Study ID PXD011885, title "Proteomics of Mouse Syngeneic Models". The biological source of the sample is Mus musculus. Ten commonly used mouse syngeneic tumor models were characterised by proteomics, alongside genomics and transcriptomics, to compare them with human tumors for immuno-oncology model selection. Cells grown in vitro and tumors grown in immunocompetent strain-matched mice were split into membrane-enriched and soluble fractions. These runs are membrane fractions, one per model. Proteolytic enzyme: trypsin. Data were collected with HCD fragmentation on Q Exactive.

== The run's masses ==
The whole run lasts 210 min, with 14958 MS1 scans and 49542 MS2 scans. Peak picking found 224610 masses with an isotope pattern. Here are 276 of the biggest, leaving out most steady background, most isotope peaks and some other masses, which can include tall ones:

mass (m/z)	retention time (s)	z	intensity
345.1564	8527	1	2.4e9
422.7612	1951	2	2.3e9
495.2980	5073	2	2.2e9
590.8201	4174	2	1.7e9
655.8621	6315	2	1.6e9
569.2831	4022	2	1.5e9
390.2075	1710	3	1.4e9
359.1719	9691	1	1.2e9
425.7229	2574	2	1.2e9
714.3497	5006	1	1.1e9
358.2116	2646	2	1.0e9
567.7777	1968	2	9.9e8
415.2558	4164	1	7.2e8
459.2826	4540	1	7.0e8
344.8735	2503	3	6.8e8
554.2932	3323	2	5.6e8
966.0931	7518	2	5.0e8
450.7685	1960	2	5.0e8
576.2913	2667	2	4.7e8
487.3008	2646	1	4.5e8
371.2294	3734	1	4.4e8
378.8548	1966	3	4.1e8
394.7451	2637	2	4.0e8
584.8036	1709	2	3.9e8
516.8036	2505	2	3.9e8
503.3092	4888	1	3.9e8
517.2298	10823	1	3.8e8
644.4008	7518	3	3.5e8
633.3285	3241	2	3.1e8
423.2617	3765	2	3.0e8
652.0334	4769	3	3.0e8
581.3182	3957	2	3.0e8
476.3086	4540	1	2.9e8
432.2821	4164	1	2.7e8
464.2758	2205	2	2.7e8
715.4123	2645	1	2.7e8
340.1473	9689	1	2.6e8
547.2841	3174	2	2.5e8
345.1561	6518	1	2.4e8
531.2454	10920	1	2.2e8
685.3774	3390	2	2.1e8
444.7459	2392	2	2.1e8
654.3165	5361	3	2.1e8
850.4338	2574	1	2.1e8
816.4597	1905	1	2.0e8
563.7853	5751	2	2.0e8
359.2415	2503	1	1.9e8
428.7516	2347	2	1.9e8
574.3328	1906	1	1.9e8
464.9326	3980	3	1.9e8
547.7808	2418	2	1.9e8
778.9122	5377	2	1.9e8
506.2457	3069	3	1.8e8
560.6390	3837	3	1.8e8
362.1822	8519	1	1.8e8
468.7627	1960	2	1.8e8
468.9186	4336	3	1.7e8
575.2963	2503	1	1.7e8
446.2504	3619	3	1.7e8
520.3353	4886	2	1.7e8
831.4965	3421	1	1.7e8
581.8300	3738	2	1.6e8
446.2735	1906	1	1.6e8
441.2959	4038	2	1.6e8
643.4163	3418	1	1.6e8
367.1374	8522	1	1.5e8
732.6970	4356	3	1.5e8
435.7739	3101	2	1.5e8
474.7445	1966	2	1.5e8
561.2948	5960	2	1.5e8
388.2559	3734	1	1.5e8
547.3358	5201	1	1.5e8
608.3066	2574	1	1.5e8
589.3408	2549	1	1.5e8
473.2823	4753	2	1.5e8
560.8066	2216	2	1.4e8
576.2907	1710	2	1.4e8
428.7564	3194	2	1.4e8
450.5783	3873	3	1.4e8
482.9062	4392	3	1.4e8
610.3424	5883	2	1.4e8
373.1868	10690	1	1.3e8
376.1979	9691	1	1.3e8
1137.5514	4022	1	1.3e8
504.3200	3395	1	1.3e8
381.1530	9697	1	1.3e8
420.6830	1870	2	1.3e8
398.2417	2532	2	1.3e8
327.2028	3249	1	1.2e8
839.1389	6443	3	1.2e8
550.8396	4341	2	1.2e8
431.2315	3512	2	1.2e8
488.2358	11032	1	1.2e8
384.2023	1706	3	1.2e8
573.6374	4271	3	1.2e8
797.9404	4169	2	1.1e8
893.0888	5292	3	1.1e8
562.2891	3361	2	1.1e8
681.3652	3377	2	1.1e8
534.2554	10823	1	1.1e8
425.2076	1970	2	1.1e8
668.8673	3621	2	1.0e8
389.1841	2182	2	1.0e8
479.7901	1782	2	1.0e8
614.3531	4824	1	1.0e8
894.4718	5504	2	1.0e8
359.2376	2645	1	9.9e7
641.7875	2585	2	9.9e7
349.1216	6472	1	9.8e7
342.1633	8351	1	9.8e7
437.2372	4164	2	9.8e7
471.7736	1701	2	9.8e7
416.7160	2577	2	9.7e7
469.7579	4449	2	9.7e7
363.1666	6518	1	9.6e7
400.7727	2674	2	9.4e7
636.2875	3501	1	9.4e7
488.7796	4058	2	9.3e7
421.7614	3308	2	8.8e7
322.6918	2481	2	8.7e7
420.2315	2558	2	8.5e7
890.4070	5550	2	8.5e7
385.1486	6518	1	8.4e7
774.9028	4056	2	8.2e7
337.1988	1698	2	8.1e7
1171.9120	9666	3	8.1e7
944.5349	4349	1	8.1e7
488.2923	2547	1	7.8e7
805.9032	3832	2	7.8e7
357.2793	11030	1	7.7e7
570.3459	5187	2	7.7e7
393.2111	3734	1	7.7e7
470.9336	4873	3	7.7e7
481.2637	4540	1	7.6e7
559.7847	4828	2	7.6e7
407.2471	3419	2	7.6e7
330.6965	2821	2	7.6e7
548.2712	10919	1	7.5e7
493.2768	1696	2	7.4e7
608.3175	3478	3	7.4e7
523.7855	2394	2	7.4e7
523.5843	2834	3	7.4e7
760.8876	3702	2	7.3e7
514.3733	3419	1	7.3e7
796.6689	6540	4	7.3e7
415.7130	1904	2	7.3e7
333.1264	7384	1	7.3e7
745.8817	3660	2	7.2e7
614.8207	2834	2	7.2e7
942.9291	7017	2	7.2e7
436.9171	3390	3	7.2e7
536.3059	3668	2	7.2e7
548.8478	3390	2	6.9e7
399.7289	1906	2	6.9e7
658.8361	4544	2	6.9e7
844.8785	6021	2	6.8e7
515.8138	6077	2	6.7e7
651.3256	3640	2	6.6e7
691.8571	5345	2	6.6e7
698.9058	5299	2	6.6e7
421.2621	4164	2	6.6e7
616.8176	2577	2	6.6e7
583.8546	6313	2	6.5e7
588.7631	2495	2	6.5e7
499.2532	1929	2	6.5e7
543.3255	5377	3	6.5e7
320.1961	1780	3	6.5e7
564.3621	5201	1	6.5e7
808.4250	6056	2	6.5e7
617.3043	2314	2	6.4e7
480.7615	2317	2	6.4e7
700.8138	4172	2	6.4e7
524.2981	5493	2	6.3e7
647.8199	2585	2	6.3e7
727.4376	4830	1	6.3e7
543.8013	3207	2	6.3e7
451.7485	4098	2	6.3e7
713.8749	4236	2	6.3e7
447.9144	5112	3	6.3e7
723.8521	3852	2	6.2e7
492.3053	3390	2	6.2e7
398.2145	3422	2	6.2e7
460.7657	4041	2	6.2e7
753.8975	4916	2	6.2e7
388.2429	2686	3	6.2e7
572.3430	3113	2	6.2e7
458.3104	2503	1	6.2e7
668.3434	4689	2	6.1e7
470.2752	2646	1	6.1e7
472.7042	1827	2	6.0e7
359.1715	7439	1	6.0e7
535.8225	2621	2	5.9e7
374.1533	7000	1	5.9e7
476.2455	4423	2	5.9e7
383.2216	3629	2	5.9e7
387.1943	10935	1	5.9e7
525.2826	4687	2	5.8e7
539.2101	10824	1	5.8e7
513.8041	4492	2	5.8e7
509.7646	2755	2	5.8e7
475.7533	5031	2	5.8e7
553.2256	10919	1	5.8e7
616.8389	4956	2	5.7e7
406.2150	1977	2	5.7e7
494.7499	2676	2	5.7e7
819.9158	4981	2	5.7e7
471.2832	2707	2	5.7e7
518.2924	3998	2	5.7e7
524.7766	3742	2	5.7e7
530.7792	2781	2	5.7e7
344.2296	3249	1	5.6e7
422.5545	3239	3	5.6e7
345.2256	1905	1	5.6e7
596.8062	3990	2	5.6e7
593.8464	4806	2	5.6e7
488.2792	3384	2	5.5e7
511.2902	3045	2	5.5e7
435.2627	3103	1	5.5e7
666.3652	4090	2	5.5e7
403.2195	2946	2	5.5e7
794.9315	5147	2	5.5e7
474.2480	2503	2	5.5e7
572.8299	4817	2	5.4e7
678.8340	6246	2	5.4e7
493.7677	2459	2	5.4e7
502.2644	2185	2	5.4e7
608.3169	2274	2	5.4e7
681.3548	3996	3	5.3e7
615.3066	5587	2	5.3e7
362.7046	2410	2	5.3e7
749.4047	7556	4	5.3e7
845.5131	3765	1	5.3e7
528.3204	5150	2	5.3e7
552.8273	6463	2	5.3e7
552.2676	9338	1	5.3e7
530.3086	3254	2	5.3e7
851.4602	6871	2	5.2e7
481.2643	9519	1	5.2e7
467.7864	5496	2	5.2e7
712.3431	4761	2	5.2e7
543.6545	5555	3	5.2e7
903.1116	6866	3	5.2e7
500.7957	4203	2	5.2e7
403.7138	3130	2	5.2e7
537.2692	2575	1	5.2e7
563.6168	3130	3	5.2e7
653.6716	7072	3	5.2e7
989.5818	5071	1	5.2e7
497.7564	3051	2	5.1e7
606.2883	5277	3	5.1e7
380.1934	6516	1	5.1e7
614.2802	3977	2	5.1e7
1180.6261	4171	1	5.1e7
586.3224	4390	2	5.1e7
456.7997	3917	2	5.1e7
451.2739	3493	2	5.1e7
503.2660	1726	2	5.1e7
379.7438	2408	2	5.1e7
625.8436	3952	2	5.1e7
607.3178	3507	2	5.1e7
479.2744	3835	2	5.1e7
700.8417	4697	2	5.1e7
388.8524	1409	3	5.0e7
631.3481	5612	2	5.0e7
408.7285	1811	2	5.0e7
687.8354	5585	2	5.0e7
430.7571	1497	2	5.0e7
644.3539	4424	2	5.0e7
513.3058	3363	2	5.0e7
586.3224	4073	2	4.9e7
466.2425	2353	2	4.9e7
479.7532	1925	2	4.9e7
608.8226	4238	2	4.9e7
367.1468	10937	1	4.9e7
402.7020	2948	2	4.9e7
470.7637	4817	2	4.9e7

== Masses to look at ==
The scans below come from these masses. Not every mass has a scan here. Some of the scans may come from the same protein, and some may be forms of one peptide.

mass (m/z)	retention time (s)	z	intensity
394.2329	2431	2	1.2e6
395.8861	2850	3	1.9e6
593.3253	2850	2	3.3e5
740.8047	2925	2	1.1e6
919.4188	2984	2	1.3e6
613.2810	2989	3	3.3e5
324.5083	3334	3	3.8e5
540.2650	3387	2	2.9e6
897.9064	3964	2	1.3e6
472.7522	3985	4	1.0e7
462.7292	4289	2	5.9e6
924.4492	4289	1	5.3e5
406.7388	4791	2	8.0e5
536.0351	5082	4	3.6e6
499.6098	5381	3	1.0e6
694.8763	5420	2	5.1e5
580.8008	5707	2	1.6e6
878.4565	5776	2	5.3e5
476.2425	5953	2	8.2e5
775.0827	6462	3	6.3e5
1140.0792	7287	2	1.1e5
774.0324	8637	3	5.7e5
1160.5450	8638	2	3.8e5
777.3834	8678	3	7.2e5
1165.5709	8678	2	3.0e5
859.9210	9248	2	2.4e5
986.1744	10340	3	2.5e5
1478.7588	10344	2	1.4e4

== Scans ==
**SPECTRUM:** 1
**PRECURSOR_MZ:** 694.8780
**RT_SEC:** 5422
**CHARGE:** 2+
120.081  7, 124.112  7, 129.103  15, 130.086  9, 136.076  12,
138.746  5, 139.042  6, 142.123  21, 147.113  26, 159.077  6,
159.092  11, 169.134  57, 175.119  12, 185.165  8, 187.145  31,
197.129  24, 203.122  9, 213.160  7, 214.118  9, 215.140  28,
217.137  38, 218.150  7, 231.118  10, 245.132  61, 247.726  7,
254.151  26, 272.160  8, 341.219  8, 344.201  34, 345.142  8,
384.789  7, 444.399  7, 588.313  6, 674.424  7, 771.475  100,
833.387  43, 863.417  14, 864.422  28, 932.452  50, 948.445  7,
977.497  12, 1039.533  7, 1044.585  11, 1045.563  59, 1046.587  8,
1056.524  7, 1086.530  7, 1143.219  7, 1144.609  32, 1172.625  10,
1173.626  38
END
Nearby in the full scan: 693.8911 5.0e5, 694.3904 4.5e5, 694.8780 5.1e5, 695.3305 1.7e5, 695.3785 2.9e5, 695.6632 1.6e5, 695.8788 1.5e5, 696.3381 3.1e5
ID: LMVLVNNVEMAR - 0.90
Fragment annotation: y1 175.119; a2 217.137; b2 245.132; b3 344.201; y7 833.387; y8 932.452; y9 1045.563; y10 1144.609
Probable second peptide in the scan: LTGADGTPPGFLLK, charge 2, m/z 693.89; its peaks: y1 147.113; b2 215.140; b3 272.160; y6 674.424; y7 771.475; y12 1172.625

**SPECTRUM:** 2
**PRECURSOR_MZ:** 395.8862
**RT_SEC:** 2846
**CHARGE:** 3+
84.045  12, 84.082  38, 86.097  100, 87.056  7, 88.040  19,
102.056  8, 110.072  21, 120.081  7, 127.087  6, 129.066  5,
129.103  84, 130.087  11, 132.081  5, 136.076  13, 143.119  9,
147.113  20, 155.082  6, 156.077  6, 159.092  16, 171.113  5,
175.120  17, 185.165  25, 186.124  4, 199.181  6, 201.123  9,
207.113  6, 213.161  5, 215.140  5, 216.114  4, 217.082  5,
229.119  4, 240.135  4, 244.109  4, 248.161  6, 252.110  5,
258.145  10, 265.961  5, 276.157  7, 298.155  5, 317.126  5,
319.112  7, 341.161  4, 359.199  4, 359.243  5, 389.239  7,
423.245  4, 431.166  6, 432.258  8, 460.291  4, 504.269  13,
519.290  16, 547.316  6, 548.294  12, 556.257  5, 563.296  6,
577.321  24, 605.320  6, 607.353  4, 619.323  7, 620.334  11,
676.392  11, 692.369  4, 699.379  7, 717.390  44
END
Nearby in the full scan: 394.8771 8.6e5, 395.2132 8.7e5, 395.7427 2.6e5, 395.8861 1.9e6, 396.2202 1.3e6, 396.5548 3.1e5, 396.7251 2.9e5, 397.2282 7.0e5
ID: PGWKPTSGSLR - 0.99
Fragment annotation: imm K-NH3 84.082; imm L/I 86.097; a2 127.087; b2 155.082; imm W 159.092; y1 175.120; internal-GSL-H2O 240.135; internal-GSL 258.145; b3 341.161; y7++ 359.199; y8++ 423.245; y4 432.258; y5 519.290; b5-H2O 548.294; y6 620.334; y7-H2O 699.379; y7 717.390

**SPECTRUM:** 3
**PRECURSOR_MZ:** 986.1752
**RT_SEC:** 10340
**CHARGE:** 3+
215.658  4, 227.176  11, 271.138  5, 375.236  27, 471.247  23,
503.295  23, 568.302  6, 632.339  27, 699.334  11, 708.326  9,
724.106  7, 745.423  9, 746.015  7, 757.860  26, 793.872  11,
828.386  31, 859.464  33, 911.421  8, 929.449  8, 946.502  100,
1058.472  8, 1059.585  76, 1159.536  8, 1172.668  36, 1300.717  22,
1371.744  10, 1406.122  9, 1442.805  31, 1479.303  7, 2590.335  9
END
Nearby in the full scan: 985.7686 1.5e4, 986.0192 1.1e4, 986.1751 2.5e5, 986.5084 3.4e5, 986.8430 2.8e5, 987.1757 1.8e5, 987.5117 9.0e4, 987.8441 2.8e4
ID: LLEDPMETETQQVAAQLLSNLEQSLR - 0.99
Fragment annotation: b2 227.176; y3 375.236; b4 471.247; y4 503.295; b5 568.302; y5 632.339; b6 699.334; y6 745.423; b7 828.386; y7 859.464; b8-H2O 911.421; y8 946.502; b9 1058.472; y9 1059.585; b10 1159.536; y10 1172.668; y11 1300.717; y12 1371.744; y13 1442.805

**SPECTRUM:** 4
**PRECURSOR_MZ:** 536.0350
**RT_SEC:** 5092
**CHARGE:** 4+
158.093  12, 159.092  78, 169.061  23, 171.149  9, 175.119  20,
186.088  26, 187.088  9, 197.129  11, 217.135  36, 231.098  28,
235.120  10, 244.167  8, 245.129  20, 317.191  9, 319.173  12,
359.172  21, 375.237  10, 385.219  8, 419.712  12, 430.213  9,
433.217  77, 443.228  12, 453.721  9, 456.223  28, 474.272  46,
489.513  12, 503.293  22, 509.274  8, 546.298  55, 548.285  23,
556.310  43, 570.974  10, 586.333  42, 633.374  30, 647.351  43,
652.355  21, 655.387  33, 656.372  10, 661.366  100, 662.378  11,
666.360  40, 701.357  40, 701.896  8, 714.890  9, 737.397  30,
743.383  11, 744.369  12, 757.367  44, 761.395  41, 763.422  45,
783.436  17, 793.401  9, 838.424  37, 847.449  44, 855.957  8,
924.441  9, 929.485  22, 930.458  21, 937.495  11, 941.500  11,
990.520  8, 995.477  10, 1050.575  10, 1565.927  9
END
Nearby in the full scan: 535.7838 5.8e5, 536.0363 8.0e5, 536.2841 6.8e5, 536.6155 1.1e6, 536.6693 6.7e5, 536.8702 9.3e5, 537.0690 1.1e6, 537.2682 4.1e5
ID: ANPFNAPHLQLVHDGLSGPR with an M+1 precursor - 0.99
Fragment annotation: a2 158.093; b2-NH3 169.061; y1 175.119; b2 186.088; internal-NPF 359.172; y8++ 419.712; b4 430.213; y18++++ 489.513; y14+++ 509.274; y16+++ 570.974; y6 586.333; y18+++ 652.355; y7 701.357; y13++ 714.890; y14++ 763.422; y8 838.424; y16-NH3++ 847.449; y16++ 855.957; y17++ 929.485; y9 937.495; y10 1050.575

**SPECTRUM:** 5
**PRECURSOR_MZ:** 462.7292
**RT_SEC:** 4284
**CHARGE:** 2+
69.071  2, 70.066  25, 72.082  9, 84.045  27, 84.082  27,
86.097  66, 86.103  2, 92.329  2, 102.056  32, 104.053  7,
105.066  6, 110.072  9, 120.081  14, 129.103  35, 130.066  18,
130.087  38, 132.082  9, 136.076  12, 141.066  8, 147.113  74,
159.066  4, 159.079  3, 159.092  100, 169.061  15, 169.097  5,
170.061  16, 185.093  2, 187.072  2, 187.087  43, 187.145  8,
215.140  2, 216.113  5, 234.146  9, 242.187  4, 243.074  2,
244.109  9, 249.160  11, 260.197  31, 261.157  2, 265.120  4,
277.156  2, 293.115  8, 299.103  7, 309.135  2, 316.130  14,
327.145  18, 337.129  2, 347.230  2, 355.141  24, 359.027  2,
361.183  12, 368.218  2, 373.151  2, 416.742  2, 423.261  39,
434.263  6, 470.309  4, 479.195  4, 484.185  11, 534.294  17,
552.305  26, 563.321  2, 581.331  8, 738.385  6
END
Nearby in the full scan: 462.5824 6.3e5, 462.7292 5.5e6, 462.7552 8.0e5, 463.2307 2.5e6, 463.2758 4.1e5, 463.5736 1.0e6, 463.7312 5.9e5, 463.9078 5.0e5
ID: EGWEYLK - 0.99
Fragment annotation: imm E-H2O 84.045; imm K-NH3 84.082; imm L/I 86.097; a1 102.056; y1-H2O 129.103; y1-NH3 130.087; imm Y 136.076; y1 147.113; a2 159.079; imm W 159.092; b2-H2O 169.061; b2 187.072; internal-GW-CO 216.113; y2-H2O 242.187; internal-GW 244.109; internal-YL-CO 249.160; y2 260.197; internal-EY-CO 265.120; internal-YL 277.156; internal-EY 293.115; internal-WE 316.130; b3-H2O 355.141; y5-NH3++ 361.183; b3 373.151; y3 423.261; internal-WEY 479.195; b4-H2O 484.185; y4-H2O 534.294; y4 552.305; y5 738.385

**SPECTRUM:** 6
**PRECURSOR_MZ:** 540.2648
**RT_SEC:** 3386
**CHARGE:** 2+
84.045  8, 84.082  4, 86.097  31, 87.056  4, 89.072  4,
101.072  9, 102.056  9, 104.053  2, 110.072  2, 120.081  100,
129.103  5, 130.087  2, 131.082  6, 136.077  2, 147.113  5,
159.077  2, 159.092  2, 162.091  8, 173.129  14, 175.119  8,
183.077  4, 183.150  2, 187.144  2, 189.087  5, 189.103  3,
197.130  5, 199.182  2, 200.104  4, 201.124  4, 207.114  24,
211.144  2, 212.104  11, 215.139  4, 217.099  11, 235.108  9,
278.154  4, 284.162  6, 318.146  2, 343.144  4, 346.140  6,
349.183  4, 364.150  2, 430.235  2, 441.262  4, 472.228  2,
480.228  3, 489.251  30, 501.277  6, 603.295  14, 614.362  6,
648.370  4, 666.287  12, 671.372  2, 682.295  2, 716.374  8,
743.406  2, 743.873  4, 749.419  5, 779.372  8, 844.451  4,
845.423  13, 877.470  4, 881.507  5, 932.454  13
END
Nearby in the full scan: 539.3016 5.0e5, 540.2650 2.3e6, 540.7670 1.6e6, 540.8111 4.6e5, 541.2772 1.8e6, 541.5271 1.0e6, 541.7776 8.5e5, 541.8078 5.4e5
ID: FSEINPNMK - 0.99
Fragment annotation: imm E-H2O 84.045; imm K-NH3 84.082; imm L/I 86.097; imm N 87.056; imm E 102.056; imm M 104.053; imm F 120.081; y1-H2O 129.103; y1-NH3 130.087; y1 147.113; a2 207.114; internal-NP 212.104; b2-H2O 217.099; b2 235.108; y2 278.154; internal-PNM 343.144; b3-H2O 346.140; b3 364.150; y4-NH3 472.228; y4 489.251; y5 603.295; y6 716.374; y7 845.423; y8 932.454

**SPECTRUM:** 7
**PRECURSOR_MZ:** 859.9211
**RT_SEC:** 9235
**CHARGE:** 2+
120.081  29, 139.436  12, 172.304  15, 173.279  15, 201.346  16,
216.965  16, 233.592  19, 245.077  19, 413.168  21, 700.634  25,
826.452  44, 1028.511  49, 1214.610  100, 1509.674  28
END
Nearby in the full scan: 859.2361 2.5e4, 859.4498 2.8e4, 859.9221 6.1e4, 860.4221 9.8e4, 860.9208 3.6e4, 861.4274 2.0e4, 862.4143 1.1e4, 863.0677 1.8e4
ID: EDFLSVSDIIDYFR - 0.90
Fragment annotation: imm F 120.081; b2 245.077; y6 826.452; y8 1028.511; y10 1214.610

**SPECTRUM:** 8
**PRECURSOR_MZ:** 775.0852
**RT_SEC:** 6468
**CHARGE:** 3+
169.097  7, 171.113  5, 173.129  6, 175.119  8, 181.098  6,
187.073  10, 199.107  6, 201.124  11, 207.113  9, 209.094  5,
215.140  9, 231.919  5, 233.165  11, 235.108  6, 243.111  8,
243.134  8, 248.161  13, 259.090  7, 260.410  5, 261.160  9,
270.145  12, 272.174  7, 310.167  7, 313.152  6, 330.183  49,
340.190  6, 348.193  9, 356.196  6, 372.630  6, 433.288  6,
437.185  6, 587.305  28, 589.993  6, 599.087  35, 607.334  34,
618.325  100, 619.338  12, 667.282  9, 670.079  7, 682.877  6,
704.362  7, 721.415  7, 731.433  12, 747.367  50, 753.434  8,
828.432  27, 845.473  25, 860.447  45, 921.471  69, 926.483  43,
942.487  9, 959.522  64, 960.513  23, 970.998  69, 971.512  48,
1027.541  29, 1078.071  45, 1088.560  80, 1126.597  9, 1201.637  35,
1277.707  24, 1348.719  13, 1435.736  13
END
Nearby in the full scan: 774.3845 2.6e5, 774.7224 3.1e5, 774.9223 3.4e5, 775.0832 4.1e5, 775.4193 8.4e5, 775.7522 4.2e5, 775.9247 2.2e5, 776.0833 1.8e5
ID: APTLVWRPGGELWIEPTSSAR - 0.99
Fragment annotation: b2 169.097; y1 175.119; b3 270.145; internal-IEP 340.190; y6 618.325; y7 747.367; y15++ 828.432; y8 860.447; y16++ 921.471; y17++ 970.998; y18++ 1027.541; y19++ 1078.071; y20++ 1126.597; b12 1277.707

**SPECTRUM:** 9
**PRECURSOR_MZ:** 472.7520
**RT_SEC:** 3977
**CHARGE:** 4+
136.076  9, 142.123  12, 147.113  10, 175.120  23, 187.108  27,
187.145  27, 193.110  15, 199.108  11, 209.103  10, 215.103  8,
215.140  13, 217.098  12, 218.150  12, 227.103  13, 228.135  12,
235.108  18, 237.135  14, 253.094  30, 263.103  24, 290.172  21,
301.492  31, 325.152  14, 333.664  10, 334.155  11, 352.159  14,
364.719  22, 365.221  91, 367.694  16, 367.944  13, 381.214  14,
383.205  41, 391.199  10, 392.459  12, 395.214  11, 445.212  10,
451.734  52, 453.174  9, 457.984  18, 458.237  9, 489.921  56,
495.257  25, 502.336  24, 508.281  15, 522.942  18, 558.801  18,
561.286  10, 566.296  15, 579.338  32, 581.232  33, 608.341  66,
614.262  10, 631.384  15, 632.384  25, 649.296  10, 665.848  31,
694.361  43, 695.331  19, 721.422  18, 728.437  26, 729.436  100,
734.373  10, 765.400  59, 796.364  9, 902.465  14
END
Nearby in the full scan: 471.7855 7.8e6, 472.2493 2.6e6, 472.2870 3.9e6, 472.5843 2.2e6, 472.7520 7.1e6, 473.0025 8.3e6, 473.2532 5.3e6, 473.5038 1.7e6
ID: unidentified
Seems to contain ions of: AEHDQLLLNYAK, charge 3, m/z 472.25; its peaks: y1 147.113; y2 218.150; y3 381.214; b4 453.174; y4 495.257; b5 581.232; y5 608.341; y6 721.422

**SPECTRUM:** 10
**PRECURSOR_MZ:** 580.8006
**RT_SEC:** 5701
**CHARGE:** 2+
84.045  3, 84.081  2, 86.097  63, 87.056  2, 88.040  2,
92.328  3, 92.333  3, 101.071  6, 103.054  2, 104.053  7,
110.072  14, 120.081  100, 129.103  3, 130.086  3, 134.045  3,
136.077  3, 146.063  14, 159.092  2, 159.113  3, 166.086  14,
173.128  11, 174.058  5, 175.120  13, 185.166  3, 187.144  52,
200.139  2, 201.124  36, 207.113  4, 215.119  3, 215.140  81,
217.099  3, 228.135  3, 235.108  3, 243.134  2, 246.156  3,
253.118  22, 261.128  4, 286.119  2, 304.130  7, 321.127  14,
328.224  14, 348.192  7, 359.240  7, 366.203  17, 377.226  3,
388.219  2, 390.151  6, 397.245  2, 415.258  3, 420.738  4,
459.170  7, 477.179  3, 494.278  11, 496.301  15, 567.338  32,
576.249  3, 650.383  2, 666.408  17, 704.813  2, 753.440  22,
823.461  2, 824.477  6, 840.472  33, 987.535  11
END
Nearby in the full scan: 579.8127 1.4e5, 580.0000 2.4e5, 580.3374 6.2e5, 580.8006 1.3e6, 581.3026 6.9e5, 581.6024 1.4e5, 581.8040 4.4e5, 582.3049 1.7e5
ID: [+42.0106]-MFSSVAHLAR - 0.99
Fragment annotation: imm L/I 86.097; imm M 104.053; imm H 110.072; imm F 120.081; a1 146.063; b1 174.058; y1 175.120; internal-FS-CO 207.113; internal-FS-H2O 217.099; internal-FS 235.108; y2 246.156; b2 321.127; y3 359.240; y7++ 377.226; b3-H2O 390.151; y8++ 420.738; b4-H2O 477.179; y9++ 494.278; y4 496.301; y5 567.338; b5-H2O 576.249; y6 666.408; y7 753.440; y8 840.472; y9 987.535

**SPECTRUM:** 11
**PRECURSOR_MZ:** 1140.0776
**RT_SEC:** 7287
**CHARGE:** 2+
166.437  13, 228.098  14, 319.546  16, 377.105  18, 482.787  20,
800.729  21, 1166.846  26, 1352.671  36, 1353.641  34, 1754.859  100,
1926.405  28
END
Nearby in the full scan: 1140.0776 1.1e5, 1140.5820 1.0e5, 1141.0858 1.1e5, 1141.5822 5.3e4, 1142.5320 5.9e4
ID: VPGLGTPSFAPYEANVDFEIR - 0.60
Fragment annotation: y11 1352.671; y15 1754.859

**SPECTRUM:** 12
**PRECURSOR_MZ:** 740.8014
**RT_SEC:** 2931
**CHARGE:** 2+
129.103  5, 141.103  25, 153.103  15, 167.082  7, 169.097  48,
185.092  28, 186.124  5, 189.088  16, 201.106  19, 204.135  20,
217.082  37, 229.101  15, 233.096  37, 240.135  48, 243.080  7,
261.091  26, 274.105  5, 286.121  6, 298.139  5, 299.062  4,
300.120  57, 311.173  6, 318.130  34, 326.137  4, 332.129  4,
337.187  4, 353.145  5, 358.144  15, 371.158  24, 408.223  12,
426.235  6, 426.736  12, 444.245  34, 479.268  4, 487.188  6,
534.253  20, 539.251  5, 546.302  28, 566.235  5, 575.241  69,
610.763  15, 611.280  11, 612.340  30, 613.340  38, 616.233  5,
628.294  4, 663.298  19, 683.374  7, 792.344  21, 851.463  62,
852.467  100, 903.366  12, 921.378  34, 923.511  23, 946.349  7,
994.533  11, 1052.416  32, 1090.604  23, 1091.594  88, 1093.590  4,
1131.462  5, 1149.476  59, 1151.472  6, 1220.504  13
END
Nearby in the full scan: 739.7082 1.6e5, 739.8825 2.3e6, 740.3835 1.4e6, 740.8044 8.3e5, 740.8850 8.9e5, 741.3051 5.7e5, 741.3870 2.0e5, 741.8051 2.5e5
ID: EMAPMEEEGGTDGK - 0.99
Fragment annotation: y1-H2O 129.103; y2-H2O 186.124; y2 204.135; a2 233.096; b2-H2O 243.080; b2 261.091; internal-GTD 274.105; b3 332.129; internal-PME 358.144; internal-PMEE 487.188; y6 534.253; y11-H2O++ 566.235; y11++ 575.241; y12++ 610.763; internal-PMEEE 616.233; y7 663.298; y8 792.344; y9-H2O 903.366; y9 921.378; y10 1052.416; y11-H2O 1131.462; y11 1149.476; y12 1220.504
Probable second peptide in the scan: SETAPAAPAAPAPAEK, charge 2, m/z 739.88; its peaks: b2 217.082; b3 318.130; y4 444.245; y6 612.340; b7 628.294; y7 683.374; y9 851.463

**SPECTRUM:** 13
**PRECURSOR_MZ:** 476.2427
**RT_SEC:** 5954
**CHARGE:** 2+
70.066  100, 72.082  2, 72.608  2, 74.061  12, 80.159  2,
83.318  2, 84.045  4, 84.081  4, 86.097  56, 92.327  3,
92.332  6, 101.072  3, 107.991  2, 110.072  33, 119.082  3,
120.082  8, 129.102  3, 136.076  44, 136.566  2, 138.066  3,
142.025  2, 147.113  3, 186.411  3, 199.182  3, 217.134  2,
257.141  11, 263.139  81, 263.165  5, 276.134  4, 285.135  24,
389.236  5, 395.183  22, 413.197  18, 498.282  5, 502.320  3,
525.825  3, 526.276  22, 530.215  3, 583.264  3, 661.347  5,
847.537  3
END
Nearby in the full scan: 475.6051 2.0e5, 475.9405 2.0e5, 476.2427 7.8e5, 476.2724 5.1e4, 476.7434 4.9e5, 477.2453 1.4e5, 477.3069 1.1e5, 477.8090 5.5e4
ID: unknown

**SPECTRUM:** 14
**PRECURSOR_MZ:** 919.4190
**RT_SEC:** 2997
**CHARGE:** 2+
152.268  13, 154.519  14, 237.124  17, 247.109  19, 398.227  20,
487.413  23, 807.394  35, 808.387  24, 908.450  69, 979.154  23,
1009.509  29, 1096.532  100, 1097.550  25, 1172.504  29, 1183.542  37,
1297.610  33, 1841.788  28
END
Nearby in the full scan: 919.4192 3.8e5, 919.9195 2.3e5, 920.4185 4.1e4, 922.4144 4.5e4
ID: YTEFNSSTTGTGTSQTR - 0.90
Fragment annotation: a2 237.124; b2-H2O 247.109; y8 807.394; y9 908.450; y10 1009.509; y11 1096.532; b11-NH3 1172.504; y12 1183.542; y13 1297.610

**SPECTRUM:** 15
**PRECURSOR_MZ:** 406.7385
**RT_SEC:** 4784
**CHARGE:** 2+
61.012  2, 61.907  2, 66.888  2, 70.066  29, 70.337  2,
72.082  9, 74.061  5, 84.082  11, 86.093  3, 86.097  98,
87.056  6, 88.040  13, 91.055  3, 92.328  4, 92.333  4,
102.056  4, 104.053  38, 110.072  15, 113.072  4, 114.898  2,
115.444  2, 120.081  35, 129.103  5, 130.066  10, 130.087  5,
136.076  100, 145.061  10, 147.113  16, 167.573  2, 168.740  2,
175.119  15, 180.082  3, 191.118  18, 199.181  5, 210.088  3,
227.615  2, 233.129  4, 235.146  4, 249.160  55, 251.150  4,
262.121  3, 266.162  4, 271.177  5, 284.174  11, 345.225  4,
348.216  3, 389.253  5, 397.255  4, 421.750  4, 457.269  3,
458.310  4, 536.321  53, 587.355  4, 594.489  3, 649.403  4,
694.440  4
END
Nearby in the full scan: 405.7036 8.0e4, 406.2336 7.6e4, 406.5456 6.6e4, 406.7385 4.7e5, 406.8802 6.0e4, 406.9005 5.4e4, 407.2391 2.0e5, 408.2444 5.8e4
ID: no confident match

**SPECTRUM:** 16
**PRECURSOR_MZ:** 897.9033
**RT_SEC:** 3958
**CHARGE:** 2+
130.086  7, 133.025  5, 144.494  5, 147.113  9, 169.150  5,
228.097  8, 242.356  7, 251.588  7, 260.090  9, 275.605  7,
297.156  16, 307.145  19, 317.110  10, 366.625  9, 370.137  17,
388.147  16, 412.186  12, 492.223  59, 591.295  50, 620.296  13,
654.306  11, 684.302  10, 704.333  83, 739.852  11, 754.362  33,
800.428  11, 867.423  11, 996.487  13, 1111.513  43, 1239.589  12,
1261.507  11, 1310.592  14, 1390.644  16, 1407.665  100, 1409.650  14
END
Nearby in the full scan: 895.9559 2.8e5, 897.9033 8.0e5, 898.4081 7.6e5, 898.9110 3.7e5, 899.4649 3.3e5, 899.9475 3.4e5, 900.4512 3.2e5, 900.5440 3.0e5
ID: GSGDAPAQDELYVNAC[+57.0215]K - 0.99
Fragment annotation: y1-NH3 130.086; y1 147.113; internal-SGD 260.090; internal-PAQ 297.156; y2 307.145; b4 317.110; b5-H2O 370.137; b5 388.147; internal-PAQD 412.186; y4 492.223; y5 591.295; y10++ 620.296; b8 684.302; y12++ 704.333; y13++ 739.852; y6 754.362; y8 996.487; y9 1111.513; y10 1239.589; y11 1310.592; y12-NH3 1390.644; y12 1407.665

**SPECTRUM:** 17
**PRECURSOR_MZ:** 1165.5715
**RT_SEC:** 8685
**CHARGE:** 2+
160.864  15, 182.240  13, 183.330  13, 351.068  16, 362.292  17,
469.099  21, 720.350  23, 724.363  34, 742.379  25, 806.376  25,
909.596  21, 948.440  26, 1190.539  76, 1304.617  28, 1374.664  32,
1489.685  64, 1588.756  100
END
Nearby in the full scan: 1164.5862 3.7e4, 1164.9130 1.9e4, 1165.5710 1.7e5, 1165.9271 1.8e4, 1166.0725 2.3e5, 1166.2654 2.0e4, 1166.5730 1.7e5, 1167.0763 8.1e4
ID: ESLNANIVDAINQAADC[+57.0215]WGIR - 0.90
Fragment annotation: b7-H2O 724.363; b7 742.379; y6 806.376; y8 948.440; y10 1190.539; y12 1374.664; y13 1489.685; y14 1588.756

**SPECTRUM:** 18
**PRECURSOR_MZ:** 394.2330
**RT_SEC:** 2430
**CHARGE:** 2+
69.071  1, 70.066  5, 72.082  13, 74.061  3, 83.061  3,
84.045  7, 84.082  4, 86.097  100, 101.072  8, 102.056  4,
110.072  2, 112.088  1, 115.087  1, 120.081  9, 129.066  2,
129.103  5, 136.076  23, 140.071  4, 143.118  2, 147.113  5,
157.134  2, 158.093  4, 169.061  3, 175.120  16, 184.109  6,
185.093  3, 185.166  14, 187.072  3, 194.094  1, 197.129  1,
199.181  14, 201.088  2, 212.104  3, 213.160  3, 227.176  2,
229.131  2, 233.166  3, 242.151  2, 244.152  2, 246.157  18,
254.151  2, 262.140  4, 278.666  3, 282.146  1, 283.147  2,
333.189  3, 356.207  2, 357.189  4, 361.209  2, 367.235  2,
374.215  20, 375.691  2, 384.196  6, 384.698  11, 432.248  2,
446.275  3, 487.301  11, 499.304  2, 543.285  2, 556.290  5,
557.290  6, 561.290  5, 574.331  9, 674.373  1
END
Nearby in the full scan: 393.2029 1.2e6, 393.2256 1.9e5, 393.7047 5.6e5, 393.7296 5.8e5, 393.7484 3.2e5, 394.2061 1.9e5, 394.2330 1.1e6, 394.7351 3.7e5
ID: LIEAVDK - 0.99
Fragment annotation: imm V 72.082; imm E-H2O 84.045; imm K-NH3 84.082; imm L/I 86.097; imm E 102.056; y1-H2O 129.103; y1 147.113; a2 199.181; b2 227.176; y2 262.140; y3 361.209; y4 432.248; y5 561.290; y6 674.373

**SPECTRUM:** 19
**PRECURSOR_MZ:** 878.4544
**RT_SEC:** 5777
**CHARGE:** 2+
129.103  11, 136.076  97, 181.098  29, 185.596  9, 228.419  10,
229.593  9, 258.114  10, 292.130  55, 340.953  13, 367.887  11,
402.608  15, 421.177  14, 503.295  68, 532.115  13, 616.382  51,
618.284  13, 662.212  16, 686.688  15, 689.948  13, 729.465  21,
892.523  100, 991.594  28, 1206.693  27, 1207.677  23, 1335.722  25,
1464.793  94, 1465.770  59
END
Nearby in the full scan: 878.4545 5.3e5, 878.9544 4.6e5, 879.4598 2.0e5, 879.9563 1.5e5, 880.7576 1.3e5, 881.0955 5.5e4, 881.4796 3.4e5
ID: YQEESQVYLLGTGLR - 0.99
Fragment annotation: imm Y 136.076; b2 292.130; b3 421.177; y5 503.295; y6 616.382; y7 729.465; y8 892.523; y9 991.594; y11 1206.693; y12 1335.722; y13 1464.793

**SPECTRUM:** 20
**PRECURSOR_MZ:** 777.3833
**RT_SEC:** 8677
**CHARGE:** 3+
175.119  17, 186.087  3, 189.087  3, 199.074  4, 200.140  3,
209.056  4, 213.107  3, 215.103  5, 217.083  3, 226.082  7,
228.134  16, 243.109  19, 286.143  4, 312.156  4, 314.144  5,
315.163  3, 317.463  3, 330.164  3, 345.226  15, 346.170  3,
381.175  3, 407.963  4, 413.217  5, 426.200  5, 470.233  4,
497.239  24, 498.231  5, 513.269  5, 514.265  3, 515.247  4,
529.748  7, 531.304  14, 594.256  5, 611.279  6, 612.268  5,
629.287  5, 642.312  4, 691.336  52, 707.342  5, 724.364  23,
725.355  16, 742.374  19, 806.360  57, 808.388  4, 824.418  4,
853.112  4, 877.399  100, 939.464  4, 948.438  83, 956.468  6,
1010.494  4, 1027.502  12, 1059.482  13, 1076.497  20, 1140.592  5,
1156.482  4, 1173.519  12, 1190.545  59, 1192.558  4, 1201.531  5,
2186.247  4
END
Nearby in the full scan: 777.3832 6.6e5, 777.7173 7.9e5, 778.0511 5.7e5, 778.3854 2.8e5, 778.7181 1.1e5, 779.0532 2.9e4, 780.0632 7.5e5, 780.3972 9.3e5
Same neutral mass as scan 17, in a different charge state and at about the same time. The peaks in common include that scan's b7, y6, y8 and y10.
ID: ESLNANIVDAINQAADC[+57.0215]WGIR - 0.99
Fragment annotation: y1 175.119; internal-NA 186.087; a2 189.087; b2-H2O 199.074; internal-LN-CO 200.140; internal-VD 215.103; b2 217.083; internal-LN 228.134; internal-NQ 243.109; internal-VDA 286.143; b3-H2O 312.156; internal-NQA 314.144; b3 330.164; y3 345.226; y5++ 346.170; internal-LNAN 413.217; b4-H2O 426.200; b5-H2O 497.239; b5 515.247; y9-H2O++ 529.748; y4 531.304; b6-H2O 611.279; b6-NH3 612.268; b6 629.287; y5 691.336; b7-H2O 724.364; b7-NH3 725.355; b7 742.374; y6 806.360; b8-NH3 824.418; y7 877.399; y8 948.438; b9 956.468; b10 1027.502; y9 1076.497; b11 1140.592; y10-NH3 1173.519; y10 1190.545

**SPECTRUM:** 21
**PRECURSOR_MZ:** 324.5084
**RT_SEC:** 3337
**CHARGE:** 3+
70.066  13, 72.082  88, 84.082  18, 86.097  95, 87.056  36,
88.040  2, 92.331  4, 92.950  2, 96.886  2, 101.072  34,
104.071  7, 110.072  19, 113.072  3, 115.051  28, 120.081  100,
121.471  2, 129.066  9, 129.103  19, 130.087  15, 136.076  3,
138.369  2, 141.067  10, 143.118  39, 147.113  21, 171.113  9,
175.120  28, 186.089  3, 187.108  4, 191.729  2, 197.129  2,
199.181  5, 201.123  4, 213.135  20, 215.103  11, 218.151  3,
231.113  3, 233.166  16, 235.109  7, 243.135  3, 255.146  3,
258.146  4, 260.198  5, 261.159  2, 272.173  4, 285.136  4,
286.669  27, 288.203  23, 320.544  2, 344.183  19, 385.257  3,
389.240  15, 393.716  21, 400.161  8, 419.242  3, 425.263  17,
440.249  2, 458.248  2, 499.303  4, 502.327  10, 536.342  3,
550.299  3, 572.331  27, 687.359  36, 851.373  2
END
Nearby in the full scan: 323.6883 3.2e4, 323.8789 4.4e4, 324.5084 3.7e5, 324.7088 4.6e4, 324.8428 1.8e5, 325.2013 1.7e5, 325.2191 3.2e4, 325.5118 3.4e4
ID: GGAVDFHLR - 0.99
Fragment annotation: imm V 72.082; imm L/I 86.097; a2 87.056; imm D 88.040; internal-GA-CO 101.072; imm H 110.072; b2 115.051; imm F 120.081; internal-GA 129.066; internal-AV-CO 143.118; internal-AV 171.113; y1 175.120; b3 186.089; internal-VD-CO 187.108; y3++ 213.135; internal-VD 215.103; internal-FH 285.136; y4++ 286.669; y2 288.203; y5++ 344.183; y6++ 393.716; internal-DFH 400.161; y3 425.263; y4 572.331; y5 687.359

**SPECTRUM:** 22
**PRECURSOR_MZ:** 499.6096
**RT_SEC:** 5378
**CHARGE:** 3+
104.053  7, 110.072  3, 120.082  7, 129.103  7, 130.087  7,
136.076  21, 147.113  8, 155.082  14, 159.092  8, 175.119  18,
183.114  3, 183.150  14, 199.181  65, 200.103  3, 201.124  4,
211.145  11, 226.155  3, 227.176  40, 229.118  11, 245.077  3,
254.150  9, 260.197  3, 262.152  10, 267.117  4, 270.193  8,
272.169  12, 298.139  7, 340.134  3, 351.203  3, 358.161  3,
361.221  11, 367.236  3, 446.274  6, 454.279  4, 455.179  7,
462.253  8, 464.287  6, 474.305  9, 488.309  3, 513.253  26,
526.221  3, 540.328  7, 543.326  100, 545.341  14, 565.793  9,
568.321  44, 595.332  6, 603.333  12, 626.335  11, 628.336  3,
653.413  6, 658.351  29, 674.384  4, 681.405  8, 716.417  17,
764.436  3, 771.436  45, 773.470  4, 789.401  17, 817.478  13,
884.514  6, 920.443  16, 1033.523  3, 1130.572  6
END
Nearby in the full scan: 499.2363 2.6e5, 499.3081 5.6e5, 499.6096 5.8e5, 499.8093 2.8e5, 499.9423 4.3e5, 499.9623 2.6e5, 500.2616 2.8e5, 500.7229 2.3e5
ID: IPGVPIMYLSNHR - 0.99
Fragment annotation: imm M 104.053; imm H 110.072; imm Y 136.076; y1 175.119; a2 183.150; b2 211.145; internal-PGV 254.150; internal-PGVP 351.203; b4 367.236; b5-H2O 446.274; b5 464.287; y4 513.253; y9++ 565.793; internal-PGVPIM 595.332; y5 626.335; y6 789.401; y7 920.443; y8 1033.523; y9 1130.572

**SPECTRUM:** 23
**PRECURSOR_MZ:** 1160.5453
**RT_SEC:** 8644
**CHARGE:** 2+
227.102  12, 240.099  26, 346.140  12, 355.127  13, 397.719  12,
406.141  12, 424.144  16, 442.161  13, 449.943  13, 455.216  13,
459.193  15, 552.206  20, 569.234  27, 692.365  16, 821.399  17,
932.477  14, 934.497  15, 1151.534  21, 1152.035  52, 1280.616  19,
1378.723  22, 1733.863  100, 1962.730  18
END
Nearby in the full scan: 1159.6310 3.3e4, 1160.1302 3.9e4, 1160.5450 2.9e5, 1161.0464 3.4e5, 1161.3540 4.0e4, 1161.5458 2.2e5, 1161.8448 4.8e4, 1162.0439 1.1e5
ID: QQDSQPEEVMDVLEMVESVK - 0.90
Fragment annotation: b2-NH3 240.099; b3-NH3 355.127; b4-NH3 442.161; internal-PEEV 455.216; b4 459.193; b5-H2O 569.234; y6 692.365; y7 821.399; y8 934.497; p-H2O++ 1151.534; p-NH3++ 1152.035; y12 1378.723; y15 1733.863

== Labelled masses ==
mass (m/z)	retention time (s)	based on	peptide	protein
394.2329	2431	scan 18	LIEAVDK	Adgre5
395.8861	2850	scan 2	PGWKPTSGSLR	Adgre5
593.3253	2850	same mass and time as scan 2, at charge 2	PGWKPTSGSLR	Adgre5
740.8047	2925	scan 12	EMAPMEEEGGTDGK	Milr1
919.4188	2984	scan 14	YTEFNSSTTGTGTSQTR	Adgre5
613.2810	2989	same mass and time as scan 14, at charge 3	YTEFNSSTTGTGTSQTR	Adgre5
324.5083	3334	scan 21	GGAVDFHLR	Milr1
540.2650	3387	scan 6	FSEINPNMK	Adgre5
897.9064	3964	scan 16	GSGDAPAQDELYVNAC[+57.0215]K	Milr1
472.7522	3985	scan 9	unknown	-
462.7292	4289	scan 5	EGWEYLK	Micos13
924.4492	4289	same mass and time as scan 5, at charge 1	EGWEYLK	Micos13
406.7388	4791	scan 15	unknown	-
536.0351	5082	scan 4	ANPFNAPHLQLVHDGLSGPR with an M+1 precursor	Slc25a3
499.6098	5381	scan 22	IPGVPIMYLSNHR	Fcf1
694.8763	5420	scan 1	LMVLVNNVEMAR	Pold1
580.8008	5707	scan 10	[+42.0106]-MFSSVAHLAR	Slc25a3
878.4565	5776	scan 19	YQEESQVYLLGTGLR	Lcp2
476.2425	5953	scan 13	unknown	-
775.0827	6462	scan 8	APTLVWRPGGELWIEPTSSAR	Transmembrane protein C16orf54 homolog (Q8C708)
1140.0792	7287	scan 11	VPGLGTPSFAPYEANVDFEIR (uncertain)	Pold1, if the peptide is right
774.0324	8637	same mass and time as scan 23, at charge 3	QQDSQPEEVMDVLEMVESVK	Pnn
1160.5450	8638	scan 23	QQDSQPEEVMDVLEMVESVK	Pnn
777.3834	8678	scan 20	ESLNANIVDAINQAADC[+57.0215]WGIR	Stoml2
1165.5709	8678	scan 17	ESLNANIVDAINQAADC[+57.0215]WGIR	Stoml2
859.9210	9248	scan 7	EDFLSVSDIIDYFR	Lcp2
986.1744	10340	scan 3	LLEDPMETETQQVAAQLLSNLEQSLR	Adgre5 (or a close relative)
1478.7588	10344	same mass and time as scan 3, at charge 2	LLEDPMETETQQVAAQLLSNLEQSLR	Adgre5 (or a close relative)

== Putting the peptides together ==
- Scans 2, 3, 6, 14 and 18: 5 peptides of Adhesion G protein-coupled receptor E5 (Adgre5, Q9Z0M6). These scans cover residues 244-254, 305-337, 706-714 and 793-809 of its 818 residues. 1 of the peptides could also come from a close relative.
- Scans 4 and 10: 2 peptides of Solute carrier family 25 member 3 (Slc25a3, Q8VEM8). These scans cover residues 1-30 of its 357 residues.
- Scans 7 and 19: 2 peptides of Lymphocyte cytosolic protein 2 (Lcp2, Q60787). These scans cover residues 476-490 and 493-506 of its 533 residues.
- Scans 12, 16 and 21: 3 peptides of Allergin-1 (Milr1, Q3TB92). These scans cover residues 100-108, 189-205 and 223-236 of its 246 residues.